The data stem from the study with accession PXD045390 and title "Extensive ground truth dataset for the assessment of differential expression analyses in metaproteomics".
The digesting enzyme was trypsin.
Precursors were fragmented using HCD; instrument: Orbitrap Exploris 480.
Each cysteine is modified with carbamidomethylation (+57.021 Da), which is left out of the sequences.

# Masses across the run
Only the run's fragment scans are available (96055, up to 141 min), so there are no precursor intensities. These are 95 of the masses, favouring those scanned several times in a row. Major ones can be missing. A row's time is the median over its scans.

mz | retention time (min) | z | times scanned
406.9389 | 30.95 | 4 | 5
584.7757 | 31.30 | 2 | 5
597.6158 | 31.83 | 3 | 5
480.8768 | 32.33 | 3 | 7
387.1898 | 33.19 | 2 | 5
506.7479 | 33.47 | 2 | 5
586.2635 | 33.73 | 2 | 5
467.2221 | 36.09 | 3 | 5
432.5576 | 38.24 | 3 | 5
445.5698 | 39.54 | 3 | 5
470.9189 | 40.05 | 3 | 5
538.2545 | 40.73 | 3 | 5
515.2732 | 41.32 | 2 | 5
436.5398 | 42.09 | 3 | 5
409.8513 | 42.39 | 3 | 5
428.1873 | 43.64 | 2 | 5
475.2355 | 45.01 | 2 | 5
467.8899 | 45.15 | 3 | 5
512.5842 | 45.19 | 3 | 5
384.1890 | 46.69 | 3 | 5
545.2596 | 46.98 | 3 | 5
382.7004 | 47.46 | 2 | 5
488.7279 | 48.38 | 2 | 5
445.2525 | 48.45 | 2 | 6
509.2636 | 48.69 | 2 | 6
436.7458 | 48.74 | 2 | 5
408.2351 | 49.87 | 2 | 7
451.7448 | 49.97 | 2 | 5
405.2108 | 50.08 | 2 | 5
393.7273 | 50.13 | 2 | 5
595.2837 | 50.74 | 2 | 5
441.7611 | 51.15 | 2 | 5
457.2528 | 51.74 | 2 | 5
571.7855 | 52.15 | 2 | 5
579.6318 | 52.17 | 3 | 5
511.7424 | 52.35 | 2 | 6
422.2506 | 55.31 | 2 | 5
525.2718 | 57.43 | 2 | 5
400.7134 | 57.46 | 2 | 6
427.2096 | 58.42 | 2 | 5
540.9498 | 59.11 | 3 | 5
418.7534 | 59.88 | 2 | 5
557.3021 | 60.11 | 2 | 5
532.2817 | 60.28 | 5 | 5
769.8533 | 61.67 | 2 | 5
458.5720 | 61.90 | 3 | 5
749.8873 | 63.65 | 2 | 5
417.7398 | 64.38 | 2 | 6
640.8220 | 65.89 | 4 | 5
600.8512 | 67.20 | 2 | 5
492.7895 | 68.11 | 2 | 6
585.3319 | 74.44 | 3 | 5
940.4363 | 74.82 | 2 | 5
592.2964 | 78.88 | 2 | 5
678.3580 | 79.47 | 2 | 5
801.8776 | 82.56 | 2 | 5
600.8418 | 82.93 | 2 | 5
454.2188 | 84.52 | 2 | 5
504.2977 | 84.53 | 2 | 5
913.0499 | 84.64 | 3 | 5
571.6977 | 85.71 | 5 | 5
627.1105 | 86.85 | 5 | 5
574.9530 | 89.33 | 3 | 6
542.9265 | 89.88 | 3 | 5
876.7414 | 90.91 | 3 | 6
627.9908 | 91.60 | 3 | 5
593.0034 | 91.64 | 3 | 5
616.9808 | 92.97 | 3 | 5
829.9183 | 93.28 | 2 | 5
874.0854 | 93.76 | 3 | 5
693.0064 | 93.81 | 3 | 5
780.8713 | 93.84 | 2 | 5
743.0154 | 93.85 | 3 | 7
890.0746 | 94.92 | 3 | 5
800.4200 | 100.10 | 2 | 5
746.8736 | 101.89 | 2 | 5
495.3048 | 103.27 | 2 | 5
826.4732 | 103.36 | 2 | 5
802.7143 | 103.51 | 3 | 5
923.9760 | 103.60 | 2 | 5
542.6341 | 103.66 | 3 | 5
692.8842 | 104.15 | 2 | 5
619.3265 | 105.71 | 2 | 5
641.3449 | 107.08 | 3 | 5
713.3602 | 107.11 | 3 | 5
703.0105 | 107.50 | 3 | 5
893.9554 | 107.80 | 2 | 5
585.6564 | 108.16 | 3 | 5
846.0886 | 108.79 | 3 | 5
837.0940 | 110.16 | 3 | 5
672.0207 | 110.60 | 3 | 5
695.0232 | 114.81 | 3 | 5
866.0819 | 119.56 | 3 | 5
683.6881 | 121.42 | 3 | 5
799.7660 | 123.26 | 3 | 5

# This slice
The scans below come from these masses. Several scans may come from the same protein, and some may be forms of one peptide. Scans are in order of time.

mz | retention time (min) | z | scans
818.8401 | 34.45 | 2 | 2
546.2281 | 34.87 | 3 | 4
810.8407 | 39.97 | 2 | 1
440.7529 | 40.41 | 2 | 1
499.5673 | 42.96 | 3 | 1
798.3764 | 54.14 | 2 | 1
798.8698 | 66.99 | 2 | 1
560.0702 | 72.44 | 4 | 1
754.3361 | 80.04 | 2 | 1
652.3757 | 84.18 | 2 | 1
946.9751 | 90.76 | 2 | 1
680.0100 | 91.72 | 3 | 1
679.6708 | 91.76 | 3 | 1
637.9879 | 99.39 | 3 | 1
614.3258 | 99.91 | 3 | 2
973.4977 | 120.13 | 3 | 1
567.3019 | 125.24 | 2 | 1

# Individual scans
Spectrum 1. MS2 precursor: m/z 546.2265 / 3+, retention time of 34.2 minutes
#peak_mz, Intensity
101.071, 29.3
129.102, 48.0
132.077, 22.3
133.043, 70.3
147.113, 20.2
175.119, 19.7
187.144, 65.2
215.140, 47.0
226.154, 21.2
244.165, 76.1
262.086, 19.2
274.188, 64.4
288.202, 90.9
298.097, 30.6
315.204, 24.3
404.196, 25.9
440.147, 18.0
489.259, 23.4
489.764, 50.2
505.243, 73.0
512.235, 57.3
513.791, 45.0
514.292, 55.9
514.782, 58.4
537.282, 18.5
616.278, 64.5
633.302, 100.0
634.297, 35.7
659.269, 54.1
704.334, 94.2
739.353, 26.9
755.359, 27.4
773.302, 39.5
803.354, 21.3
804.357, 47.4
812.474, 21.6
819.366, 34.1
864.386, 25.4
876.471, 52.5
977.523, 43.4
Identified fragments: y5 (633.30) | y6 (704.33) | y2 (244.17) | y4 (505.24) | a1 (133.04) | internal-TI-CO (187.14) | y5-NH3 (616.28) | b5 (659.27) | y1-H2O (129.10) | internal-TI (215.14) | b6 (773.30) | b2 (298.10) | Imm-Q (101.07) | y3 (404.20) | y2-H2O (226.15) | y1 (147.11) | internal-M(ox)N (262.09)
Call: CHTIM(ox)NCAQTCPK
How sure: very strong
Alternative assignments: none in contention
From: Succinate dehydrogenase iron-sulfur subunit (sdhB, Q1MAV6, Rhizobium johnstonii)

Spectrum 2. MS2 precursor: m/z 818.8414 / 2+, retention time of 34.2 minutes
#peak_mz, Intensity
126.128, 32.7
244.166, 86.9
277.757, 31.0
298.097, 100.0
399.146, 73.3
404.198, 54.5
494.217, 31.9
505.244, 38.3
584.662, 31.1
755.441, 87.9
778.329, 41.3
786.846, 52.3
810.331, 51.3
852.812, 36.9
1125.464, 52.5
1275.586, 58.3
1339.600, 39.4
The same neutral mass as scan 1, in a different charge state and at about the same time. Recurring here: that scan's b2, y2, y3 and y4.
Identified fragments: b2 (298.10) | y2 (244.17) | b3 (399.15) | y11-CH4SO (1275.59) | y3 (404.20) | y9 (1125.46) | precursor-CH4SO++ (786.85) | precursor-NH3++ (810.33) | y11 (1339.60) | y4 (505.24) | b4-H2O (494.22)
Call: CHTIM(ox)NCAQTCPK
How sure: very strong
Alternative assignments: none in contention
From: Succinate dehydrogenase iron-sulfur subunit (sdhB, Q1MAV6, Rhizobium johnstonii)

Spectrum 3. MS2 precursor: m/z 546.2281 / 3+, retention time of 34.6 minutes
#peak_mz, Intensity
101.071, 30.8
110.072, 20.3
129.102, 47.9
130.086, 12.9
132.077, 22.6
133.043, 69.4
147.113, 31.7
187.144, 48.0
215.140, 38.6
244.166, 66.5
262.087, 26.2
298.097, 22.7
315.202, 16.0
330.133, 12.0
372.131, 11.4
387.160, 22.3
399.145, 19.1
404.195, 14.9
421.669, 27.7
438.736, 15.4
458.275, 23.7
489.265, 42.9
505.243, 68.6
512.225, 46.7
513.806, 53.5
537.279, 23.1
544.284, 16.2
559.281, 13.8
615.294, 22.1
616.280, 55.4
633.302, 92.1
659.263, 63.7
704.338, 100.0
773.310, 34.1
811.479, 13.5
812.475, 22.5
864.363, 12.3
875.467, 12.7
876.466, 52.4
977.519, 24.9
The same precursor as scan 1 and at about the same time. Recurring here: scan 1's b5, b6, y1, y2, y3, y4, y5 and y6.
Identified fragments: y6 (704.34) | y5 (633.30) | a1 (133.04) | y4 (505.24) | y2 (244.17) | b5 (659.26) | y5-NH3 (616.28) | internal-TI-CO (187.14) | y1-H2O (129.10) | b4 (512.23) | internal-TI (215.14) | b6 (773.31) | y1 (147.11) | Imm-Q (101.07) | internal-M(ox)N (262.09) | b2 (298.10) | b6++ (387.16) | y5-H2O (615.29) | Imm-H (110.07) | b3 (399.15) | y3 (404.20) | y1-NH3 (130.09) | y7 (864.36) | b5++ (330.13)
Call: CHTIM(ox)NCAQTCPK
How sure: very strong
Alternative assignments: none in contention
From: Succinate dehydrogenase iron-sulfur subunit (sdhB, Q1MAV6, Rhizobium johnstonii)

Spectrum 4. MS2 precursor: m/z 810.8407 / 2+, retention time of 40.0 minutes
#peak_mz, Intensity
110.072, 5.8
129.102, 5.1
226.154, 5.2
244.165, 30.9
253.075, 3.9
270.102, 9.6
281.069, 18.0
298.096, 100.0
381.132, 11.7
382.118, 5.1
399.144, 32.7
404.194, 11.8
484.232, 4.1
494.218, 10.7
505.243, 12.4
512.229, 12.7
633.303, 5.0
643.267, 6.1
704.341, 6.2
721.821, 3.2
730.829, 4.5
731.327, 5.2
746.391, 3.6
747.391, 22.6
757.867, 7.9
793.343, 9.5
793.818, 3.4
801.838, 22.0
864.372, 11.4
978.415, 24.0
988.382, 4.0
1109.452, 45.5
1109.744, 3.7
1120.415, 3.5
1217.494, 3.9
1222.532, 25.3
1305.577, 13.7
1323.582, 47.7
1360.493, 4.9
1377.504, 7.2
Compared with scan 1, this peptide measures about 15.99 Da lighter. Recurring here: that scan's b2, y2, y3, y4, y5 and y6. Shifted by that mass: scan 1's b5 to 643.27.
Identified fragments: b2 (298.10) | y11 (1323.58) | y9 (1109.45) | b3 (399.14) | y2 (244.17) | y10 (1222.53) | y8 (978.42) | precursor-H2O++ (801.84) | y11-H2O (1305.58) | b4 (512.23) | y4 (505.24) | y3 (404.19) | b3-H2O (381.13) | y7 (864.37) | b4-H2O (494.22) | a2 (270.10) | b11 (1377.50) | y6 (704.34) | b5 (643.27) | Imm-H (110.07) | y2-H2O (226.15) | y12++ M+1 (731.33) | y1-H2O (129.10) | y5 (633.30) | b11-NH3 (1360.49) | y12++ (730.83) | a4 (484.23) | b8 (988.38) | b10 (1217.49) | y12-H2O++ (721.82)
Call: CHTIMNCAQTCPK
How sure: very strong
Alternative assignments: none in contention
From: Succinate dehydrogenase iron-sulfur subunit (sdhB, Q1MAV6, Rhizobium johnstonii)

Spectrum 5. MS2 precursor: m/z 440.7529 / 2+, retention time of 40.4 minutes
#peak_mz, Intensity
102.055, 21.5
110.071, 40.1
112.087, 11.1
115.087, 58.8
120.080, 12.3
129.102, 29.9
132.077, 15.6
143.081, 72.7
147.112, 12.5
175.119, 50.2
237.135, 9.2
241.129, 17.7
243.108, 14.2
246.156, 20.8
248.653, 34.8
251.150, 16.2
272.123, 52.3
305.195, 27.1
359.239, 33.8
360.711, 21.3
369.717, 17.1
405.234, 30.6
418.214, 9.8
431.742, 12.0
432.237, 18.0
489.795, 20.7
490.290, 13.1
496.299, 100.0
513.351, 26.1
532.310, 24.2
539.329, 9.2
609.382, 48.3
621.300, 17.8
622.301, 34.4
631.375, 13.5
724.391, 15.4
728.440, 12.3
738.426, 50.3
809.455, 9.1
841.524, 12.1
Identified fragments: y4 (496.30) | b2 (143.08) | a2 (115.09) | b3 (272.12) | y6 (738.43) | y1 (175.12) | y5 (609.38) | Imm-H (110.07) | y4++ (248.65) | y3 (359.24) | y7++ (405.23) | y5++ (305.20) | Imm-E (102.06) | y6-H2O++ (360.71) | y2 (246.16) | precursor-NH3++ (432.24) | y6++ (369.72) | internal-IH (251.15) | Imm-R-NH3 (112.09) | y7 (809.46)
Call: AAEIHLAR
How sure: very strong
Alternative assignments: none in contention
From: Propbable rhamnose phosphate dehydrogenase (rhaD, Q1M5X1, Rhizobium johnstonii)

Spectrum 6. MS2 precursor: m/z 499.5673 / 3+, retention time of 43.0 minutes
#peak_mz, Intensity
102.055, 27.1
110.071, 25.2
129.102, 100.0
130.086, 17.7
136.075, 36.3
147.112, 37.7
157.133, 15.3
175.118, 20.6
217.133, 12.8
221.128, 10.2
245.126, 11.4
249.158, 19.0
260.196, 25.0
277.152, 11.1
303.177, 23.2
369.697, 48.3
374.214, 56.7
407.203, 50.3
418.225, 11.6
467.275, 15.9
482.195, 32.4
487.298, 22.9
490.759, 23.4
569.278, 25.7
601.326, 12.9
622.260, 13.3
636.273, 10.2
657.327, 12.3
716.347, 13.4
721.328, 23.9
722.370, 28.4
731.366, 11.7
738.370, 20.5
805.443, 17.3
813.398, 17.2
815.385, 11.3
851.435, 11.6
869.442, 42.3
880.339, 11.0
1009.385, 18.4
Identified fragments: nothing assigned
Call: no peptide assigned
Some peaks fit a peptide that may have been co-isolated: AHSDAPGEDEIAGAR, 3+, precursor 499.23. Ions: y1 (175.12) | y3 (303.18) | y4 (374.21) | y5 (487.30) | b7 (636.27) | y7 (731.37) | b9 (880.34) | b10 (1009.39)

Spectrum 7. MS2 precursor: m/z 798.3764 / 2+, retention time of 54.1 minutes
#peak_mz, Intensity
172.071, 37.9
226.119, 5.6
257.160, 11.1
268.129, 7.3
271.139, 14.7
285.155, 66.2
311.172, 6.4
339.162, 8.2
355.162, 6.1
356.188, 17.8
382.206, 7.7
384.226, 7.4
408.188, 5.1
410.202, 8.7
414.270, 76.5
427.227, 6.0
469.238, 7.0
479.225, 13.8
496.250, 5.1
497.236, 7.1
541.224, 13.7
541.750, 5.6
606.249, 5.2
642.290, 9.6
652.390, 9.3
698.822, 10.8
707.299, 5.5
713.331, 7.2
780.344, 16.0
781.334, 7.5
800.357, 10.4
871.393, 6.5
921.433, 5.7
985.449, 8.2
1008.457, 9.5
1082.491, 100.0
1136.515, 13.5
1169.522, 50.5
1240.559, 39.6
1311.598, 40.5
Identified fragments: y10 (1082.49) | b3 (285.16) | y11 (1169.52) | y13 (1311.60) | y12 (1240.56) | b2 (172.07) | b4 (356.19) | y4 (479.23) | a3 (257.16) | y7 (800.36) | y5 (642.29) | b5-NH3 (410.20) | b4-NH3 (339.16) | b3-NH3 (268.13) | y6 (713.33) | b6-NH3 (497.24) | y8 (871.39) | b5 (427.23) | y10++ (541.75) | b6-H2O (496.25)
Call: NGLAASPNASAYCTAK
How sure: very strong
Alternative assignments: none in contention
From: Propbable rhamnose phosphate dehydrogenase (rhaD, Q1M5X1, Rhizobium johnstonii)

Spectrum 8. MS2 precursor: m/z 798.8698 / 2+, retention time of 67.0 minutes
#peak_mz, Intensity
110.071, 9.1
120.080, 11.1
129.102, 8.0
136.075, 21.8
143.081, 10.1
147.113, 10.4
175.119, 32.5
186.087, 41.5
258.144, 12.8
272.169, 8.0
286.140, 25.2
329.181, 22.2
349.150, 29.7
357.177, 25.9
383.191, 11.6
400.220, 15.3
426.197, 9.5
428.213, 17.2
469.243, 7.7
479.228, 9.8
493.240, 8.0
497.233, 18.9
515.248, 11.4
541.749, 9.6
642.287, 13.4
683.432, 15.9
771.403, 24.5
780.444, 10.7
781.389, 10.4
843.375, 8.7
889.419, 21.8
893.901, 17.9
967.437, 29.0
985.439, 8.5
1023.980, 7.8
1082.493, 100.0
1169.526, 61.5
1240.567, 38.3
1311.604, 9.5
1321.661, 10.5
Relative to scan 7, the neutral mass is about 0.99 Da heavier. The peaks in common include scan 7's y4, y5, y10, y10++, y11, y12 and y13. Shifted by that mass: that scan's b3 to 286.14, b4 to 357.18, b5 to 428.21.
Identified fragments: y10 (1082.49) | y11 (1169.53) | internal-NA (186.09) | y12 (1240.57) | y9-H2O (967.44) | b4 (357.18) | b3 (286.14) | a4 (329.18) | Imm-Y (136.08) | b6-H2O (497.23) | b5 (428.21) | a5 (400.22) | y5 (642.29) | a3 (258.14) | b6 (515.25) | y1 (147.11) | internal-AA (143.08) | y4 (479.23) | y10++ (541.75) | y13 (1311.60) | y9 (985.44) | y1-H2O (129.10)
Call: N(deam)GLAASPNASAYCTAK
How sure: strong
Alternative assignments: none in contention
From: Propbable rhamnose phosphate dehydrogenase (rhaD, Q1M5X1, Rhizobium johnstonii)

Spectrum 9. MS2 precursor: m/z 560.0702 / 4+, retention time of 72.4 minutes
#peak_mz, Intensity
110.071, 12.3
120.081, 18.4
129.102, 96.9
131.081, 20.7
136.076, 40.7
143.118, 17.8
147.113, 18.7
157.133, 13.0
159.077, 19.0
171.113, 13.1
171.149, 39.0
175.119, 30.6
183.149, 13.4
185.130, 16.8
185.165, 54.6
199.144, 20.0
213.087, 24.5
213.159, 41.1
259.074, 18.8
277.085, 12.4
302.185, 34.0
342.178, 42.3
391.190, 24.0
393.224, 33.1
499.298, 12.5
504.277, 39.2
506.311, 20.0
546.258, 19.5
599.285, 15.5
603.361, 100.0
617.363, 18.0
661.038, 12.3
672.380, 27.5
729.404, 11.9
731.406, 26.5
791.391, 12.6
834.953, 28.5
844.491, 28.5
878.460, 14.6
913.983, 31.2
Identified fragments: a2 (185.17) | b2 (213.16) | y19++ (913.98) | y1 (175.12) | y17++ (834.95) | y18++ (878.46) | y5 (499.30) | Imm-H (110.07)
Call: LVVVASPDLPRPTGGHAAPGVAR
How sure: strong
Alternative assignments: none in contention
From: LysR family transcriptional regulator (RL1204, Q1MK10, Rhizobium johnstonii)

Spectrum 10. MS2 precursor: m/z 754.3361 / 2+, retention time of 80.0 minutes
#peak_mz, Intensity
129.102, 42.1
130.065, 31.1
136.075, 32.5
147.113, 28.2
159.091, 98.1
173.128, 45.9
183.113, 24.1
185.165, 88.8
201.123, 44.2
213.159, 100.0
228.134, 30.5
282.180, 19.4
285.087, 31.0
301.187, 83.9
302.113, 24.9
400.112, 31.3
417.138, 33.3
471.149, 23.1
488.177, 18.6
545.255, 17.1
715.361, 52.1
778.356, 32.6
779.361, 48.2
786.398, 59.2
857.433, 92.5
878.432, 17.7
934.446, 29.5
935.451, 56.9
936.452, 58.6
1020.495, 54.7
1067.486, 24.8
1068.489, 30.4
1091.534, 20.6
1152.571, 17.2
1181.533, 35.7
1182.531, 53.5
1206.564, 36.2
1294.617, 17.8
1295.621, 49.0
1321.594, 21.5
Identified fragments: Imm-W (159.09) | y9 (857.43) | y3 (301.19) | y8 (786.40) | y10 (1020.50) | y7 (715.36) | y1-H2O (129.10) | y12 (1206.56) | b3 (417.14) | Imm-Y (136.08) | y1 (147.11) | b2 (302.11) | y13 (1321.59) | y11 (1091.53) | b4 (488.18) | y5 (545.26)
Call: WDDAYAAGLDEPGK
How sure: very strong
Alternative assignments: none in contention
From: Propbable rhamnose phosphate dehydrogenase (rhaD, Q1M5X1, Rhizobium johnstonii)

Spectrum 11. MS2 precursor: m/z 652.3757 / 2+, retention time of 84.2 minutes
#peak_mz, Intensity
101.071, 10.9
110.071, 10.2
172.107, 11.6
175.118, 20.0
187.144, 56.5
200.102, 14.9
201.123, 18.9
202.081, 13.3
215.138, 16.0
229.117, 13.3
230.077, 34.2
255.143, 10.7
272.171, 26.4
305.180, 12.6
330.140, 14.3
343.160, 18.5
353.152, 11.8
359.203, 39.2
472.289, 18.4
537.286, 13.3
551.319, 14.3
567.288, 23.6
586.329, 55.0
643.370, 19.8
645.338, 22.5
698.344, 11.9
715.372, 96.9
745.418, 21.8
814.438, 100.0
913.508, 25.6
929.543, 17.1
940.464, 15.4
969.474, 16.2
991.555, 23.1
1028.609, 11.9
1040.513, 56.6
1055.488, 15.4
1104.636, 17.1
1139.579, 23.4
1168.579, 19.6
Identified fragments: y10 (991.56) | precursor-H2O++ (643.37) | y11 (1104.64) | b2 (200.10) | y5 (551.32) | y3 (305.18) | a2 (172.11) | a1 (101.07)
Call: QALGGNIVFVASK
How sure: very weak
Alternative assignments: QALGGNVIFVASK - very weak
Another sequence also explains some of the peaks.
Likely interfering peptide: TIGGHTPFTGAVVENLSPR, 3+, precursor 651.68. Ions: y1 (175.12) | b2 (215.14) | y2 (272.17) | y3 (359.20) | y4 (472.29) | b6 (567.29) | y5 (586.33) | y6 (715.37) | y7 (814.44) | y8 (913.51) | b10 (969.47) | b11 (1040.51) | b12 (1139.58)

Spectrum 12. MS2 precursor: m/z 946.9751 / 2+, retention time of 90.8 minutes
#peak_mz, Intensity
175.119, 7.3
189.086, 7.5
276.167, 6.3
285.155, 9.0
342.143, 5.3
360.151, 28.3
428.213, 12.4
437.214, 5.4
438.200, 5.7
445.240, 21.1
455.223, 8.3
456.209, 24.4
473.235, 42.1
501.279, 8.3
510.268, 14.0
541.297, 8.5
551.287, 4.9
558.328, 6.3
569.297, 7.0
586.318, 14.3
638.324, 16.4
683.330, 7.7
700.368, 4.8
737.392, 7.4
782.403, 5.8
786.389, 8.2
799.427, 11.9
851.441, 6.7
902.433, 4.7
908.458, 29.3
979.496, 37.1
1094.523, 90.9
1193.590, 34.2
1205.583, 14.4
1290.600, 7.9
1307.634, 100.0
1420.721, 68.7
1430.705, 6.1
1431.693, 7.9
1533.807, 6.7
Identified fragments: y12 (1307.63) | y10 (1094.52) | y13 (1420.72) | b5 (473.24) | y9 (979.50) | y11 (1193.59) | y8 (908.46) | b4 (360.15) | b5-NH3 (456.21) | a5 (445.24) | y5 (638.32) | b6 (586.32) | y4 (510.27) | b8 (799.43) | internal-GNI (285.16) | b5-H2O (455.22) | y12-NH3 (1290.60) | b7-NH3 (683.33) | b2 (189.09) | y6 (737.39) | y1 (175.12) | b6-NH3 (569.30) | y7 (851.44) | y14 (1533.81) | y2 (276.17) | a6 (558.33) | b8-NH3 (782.40) | b4-H2O (342.14) | b7 (700.37)
Call: STGNIINVDAGNVQSFTR
How sure: very strong
Alternative assignments: none in contention
From: Propbable rhamnose phosphate dehydrogenase (rhaD, Q1M5X1, Rhizobium johnstonii)

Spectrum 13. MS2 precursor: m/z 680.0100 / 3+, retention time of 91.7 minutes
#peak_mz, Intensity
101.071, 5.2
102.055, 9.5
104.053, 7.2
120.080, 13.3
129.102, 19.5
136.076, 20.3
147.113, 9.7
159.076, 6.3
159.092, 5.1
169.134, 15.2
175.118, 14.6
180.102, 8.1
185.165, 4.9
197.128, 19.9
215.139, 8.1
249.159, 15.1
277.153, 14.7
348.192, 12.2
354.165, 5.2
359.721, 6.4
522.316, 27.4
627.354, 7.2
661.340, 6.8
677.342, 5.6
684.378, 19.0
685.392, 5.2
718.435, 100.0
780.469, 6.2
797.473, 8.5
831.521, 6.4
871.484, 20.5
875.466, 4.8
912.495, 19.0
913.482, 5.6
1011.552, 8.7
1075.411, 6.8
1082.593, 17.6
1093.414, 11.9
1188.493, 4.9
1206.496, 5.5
Identified fragments: y6 (718.44) | y4 (522.32) | y1 (175.12) | b11 (1093.41) | Imm-E (102.06) | b11-H2O (1075.41) | y7 (831.52) | y6++ (359.72) | b2 (159.08) | b12 (1206.50) | b12-H2O (1188.49)
Call: ASDGTVESCDALIPVPLHR picked at isotope +1
How sure: strong
Alternative assignments: none in contention
From: Amidophosphoribosyltransferase (RL4290, Q1MBA5, Rhizobium johnstonii)

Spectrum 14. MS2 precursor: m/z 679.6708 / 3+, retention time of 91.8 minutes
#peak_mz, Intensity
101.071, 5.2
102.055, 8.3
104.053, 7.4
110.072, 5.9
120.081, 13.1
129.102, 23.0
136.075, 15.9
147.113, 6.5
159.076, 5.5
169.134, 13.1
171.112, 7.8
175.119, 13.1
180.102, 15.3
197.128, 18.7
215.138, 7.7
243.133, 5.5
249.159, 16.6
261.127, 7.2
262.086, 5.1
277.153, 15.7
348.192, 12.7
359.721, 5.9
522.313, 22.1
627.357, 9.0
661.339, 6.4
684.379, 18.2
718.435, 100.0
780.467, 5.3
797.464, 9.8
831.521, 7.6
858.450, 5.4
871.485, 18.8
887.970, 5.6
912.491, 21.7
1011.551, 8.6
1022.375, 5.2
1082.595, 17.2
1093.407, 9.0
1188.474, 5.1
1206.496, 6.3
Identified fragments: y6 (718.44) | y4 (522.31) | y1 (175.12) | b11 (1093.41) | Imm-E (102.06) | y7 (831.52) | b12 (1206.50) | y6++ (359.72) | Imm-H (110.07) | b2 (159.08) | b10 (1022.38) | b12-H2O (1188.47)
Call: ASDGTVESCDALIPVPLHR
How sure: strong
Alternative assignments: none in contention
From: Amidophosphoribosyltransferase (RL4290, Q1MBA5, Rhizobium johnstonii)

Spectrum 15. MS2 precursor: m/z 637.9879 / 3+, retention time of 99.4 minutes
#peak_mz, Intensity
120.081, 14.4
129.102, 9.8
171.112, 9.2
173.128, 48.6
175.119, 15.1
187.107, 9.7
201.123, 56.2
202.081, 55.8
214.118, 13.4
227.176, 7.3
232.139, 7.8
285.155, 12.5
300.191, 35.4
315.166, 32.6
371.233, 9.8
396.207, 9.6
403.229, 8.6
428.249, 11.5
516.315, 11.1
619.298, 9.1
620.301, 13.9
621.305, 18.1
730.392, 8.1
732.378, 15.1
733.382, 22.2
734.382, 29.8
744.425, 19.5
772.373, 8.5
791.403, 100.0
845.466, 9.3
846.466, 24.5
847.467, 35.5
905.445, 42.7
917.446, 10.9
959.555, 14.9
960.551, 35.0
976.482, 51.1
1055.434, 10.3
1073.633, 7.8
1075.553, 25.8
Identified fragments: y6 (744.43) | y1 (175.12) | y4 (516.32) | b12 (1055.43) | y3 (403.23)
Call: ASGGTHGSGLDDIDLLLDR
How sure: strong
Alternative assignments: none in contention
From: Cytosine deaminase (pRL110609, Q1M5C7, Rhizobium johnstonii)

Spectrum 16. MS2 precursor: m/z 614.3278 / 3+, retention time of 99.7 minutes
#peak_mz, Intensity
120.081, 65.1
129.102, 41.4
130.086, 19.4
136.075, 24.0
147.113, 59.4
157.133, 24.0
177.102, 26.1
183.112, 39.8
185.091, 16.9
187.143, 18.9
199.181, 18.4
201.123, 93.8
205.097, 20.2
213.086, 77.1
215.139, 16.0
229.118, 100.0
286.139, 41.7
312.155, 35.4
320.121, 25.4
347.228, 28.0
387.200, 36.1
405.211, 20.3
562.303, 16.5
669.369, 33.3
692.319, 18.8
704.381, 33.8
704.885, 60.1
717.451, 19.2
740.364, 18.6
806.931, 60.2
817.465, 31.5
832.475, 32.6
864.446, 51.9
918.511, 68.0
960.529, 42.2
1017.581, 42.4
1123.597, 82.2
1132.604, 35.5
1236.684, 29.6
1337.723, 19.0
Identified fragments: b2 (229.12) | a2 (201.12) | y9 (1123.60) | Imm-F (120.08) | y14++ (806.93) | y12++ (704.89) | y1 (147.11) | y15++ (864.45) | y8 (960.53) | b3 (286.14) | y1-H2O (129.10) | y11++ (669.37) | y7 (832.48) | y10 (1236.68) | y3 (347.23) | internal-GF-CO (177.10) | internal-DGF (320.12) | Imm-Y (136.08) | internal-LYQ (405.21) | internal-GF (205.10) | y1-NH3 (130.09) | y6 (717.45) | y11 (1337.72) | internal-TL-CO (187.14) | y9++ (562.30) | internal-TL (215.14)
Call: LDGFATLYQDKLESLK
How sure: very strong
Alternative assignments: none in contention
From: Propbable rhamnose phosphate dehydrogenase (rhaD, Q1M5X1, Rhizobium johnstonii)

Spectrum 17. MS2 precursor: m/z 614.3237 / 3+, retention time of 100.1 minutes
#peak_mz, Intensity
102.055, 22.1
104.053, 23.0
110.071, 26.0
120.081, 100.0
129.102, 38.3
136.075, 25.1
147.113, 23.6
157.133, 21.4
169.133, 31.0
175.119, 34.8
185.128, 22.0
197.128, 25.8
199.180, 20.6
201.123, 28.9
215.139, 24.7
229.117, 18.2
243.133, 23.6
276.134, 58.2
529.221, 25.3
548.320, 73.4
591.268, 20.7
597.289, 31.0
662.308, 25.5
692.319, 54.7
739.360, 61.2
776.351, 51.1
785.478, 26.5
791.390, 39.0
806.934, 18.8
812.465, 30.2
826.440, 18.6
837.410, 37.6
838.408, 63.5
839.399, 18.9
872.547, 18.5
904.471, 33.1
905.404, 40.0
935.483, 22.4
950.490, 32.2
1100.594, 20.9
The same precursor as scan 16 and at about the same time. Shared peaks include that scan's b2, y1 and y14++.
Identified fragments: Imm-F (120.08) | b13-NH3++ (739.36) | internal-GFA (276.13) | b14++ (791.39) | y1-H2O (129.10) | a2 (201.12) | Imm-Y (136.08) | y1 (147.11) | Imm-E (102.06) | y14++ (806.93) | b2 (229.12)
Call: LDGFATLYQDKLESLK
How sure: weak
Alternative assignments: none in contention
From: Propbable rhamnose phosphate dehydrogenase (rhaD, Q1M5X1, Rhizobium johnstonii), if the peptide is right

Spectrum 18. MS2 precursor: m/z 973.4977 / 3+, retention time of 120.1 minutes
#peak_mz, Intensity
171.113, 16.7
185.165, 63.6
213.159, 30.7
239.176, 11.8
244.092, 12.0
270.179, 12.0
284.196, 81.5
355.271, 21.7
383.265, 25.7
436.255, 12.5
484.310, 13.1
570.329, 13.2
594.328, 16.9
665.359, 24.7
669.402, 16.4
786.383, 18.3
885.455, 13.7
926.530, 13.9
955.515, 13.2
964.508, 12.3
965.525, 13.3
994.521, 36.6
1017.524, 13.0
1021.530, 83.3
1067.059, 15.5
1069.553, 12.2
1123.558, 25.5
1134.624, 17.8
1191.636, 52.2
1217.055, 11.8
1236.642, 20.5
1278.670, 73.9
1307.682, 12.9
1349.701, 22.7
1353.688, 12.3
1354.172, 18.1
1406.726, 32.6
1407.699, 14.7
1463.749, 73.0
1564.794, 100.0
Identified fragments: a2 (185.17) | y9 (994.52) | b2 (213.16) | y10 (1123.56) | y11 (1236.64) | b8 (786.38) | y20++ (1067.06) | b9 (885.46) | y19++ (1017.52) | y12 (1307.68) | y26++ (1353.69) | b11 (1069.55) | b3 (270.18) | internal-GEG (244.09)
Call: LVGEGACVVLADIDQAALEGTEADFVKK
How sure: strong
Alternative assignments: none in contention
From: Propbable rhamnose phosphate dehydrogenase (rhaD, Q1M5X1, Rhizobium johnstonii)
Likely interfering peptide: VALVTGGASGIGDAIASAFAAK, 2+, precursor 974.03. Ions: b2 (171.11) | b3 (284.20) | b4 (383.27) | y4 (436.26) | b5 (484.31) | y6 (594.33) | y7 (665.36) | b11 (926.53) | y10 (964.51) | y11 (1021.53) | y13 (1191.64) | y14 (1278.67) | y15 (1349.70) | y16 (1406.73) | y17 (1463.75) | y18 (1564.79)

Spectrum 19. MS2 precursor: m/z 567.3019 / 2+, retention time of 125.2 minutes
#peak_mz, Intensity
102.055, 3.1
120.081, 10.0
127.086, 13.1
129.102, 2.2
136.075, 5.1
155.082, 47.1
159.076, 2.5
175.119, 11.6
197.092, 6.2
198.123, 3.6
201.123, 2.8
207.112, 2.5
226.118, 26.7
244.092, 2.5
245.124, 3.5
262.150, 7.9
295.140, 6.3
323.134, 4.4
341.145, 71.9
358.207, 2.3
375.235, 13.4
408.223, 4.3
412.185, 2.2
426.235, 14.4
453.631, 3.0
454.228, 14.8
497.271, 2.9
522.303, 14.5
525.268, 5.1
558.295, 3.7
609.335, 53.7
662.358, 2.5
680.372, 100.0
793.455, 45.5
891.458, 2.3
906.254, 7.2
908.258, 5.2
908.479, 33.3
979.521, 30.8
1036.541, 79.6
Identified fragments: y4 (522.30) | y3 (375.24) | y1 (175.12) | Imm-F (120.08) | y2 (262.15) | Imm-Y (136.08) | precursor-H2O++ (558.30) | y2-NH3 (245.12) | y3-NH3 (358.21)
Call: TSFLYFLSR
How sure: weak
Alternative assignments: QDPALHPLSR - very weak

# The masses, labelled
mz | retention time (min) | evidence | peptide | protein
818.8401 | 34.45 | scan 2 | CHTIM(ox)NCAQTCPK | sdhB
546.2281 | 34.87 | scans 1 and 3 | CHTIM(ox)NCAQTCPK | sdhB
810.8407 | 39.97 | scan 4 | CHTIMNCAQTCPK | sdhB
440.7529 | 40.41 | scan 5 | AAEIHLAR | rhaD
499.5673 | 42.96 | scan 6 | unknown | -
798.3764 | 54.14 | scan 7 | NGLAASPNASAYCTAK | rhaD
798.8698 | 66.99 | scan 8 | N(deam)GLAASPNASAYCTAK | rhaD
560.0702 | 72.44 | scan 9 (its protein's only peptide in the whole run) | LVVVASPDLPRPTGGHAAPGVAR | LysR family transcriptional regulator (Q1MK10) (rests on one peptide)
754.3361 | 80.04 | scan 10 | WDDAYAAGLDEPGK | rhaD
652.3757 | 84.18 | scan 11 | QALGGNIVFVASK (only a guess) | -
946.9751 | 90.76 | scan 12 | STGNIINVDAGNVQSFTR | rhaD
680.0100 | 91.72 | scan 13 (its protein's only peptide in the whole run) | ASDGTVESCDALIPVPLHR picked at isotope +1 | Amidophosphoribosyltransferase (Q1MBA5) (rests on one peptide)
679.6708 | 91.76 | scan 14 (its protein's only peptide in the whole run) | ASDGTVESCDALIPVPLHR | Amidophosphoribosyltransferase (Q1MBA5) (rests on one peptide)
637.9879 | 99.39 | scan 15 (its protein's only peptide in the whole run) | ASGGTHGSGLDDIDLLLDR | Cytosine deaminase (Q1M5C7) (rests on one peptide)
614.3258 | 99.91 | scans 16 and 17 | LDGFATLYQDKLESLK | rhaD
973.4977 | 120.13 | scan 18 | LVGEGACVVLADIDQAALEGTEADFVKK | rhaD
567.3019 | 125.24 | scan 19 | TSFLYFLSR (only a guess) | -

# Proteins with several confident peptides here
- Scans 5, 7, 8, 10, 12, 16 and 18: 6 peptides of Propbable rhamnose phosphate dehydrogenase (rhaD, Q1M5X1, Rhizobium johnstonii). These scans cover residues 12-25, 79-94, 456-483, 577-600 and 681-698 of its 698 residues. Scan 17 may belong here too.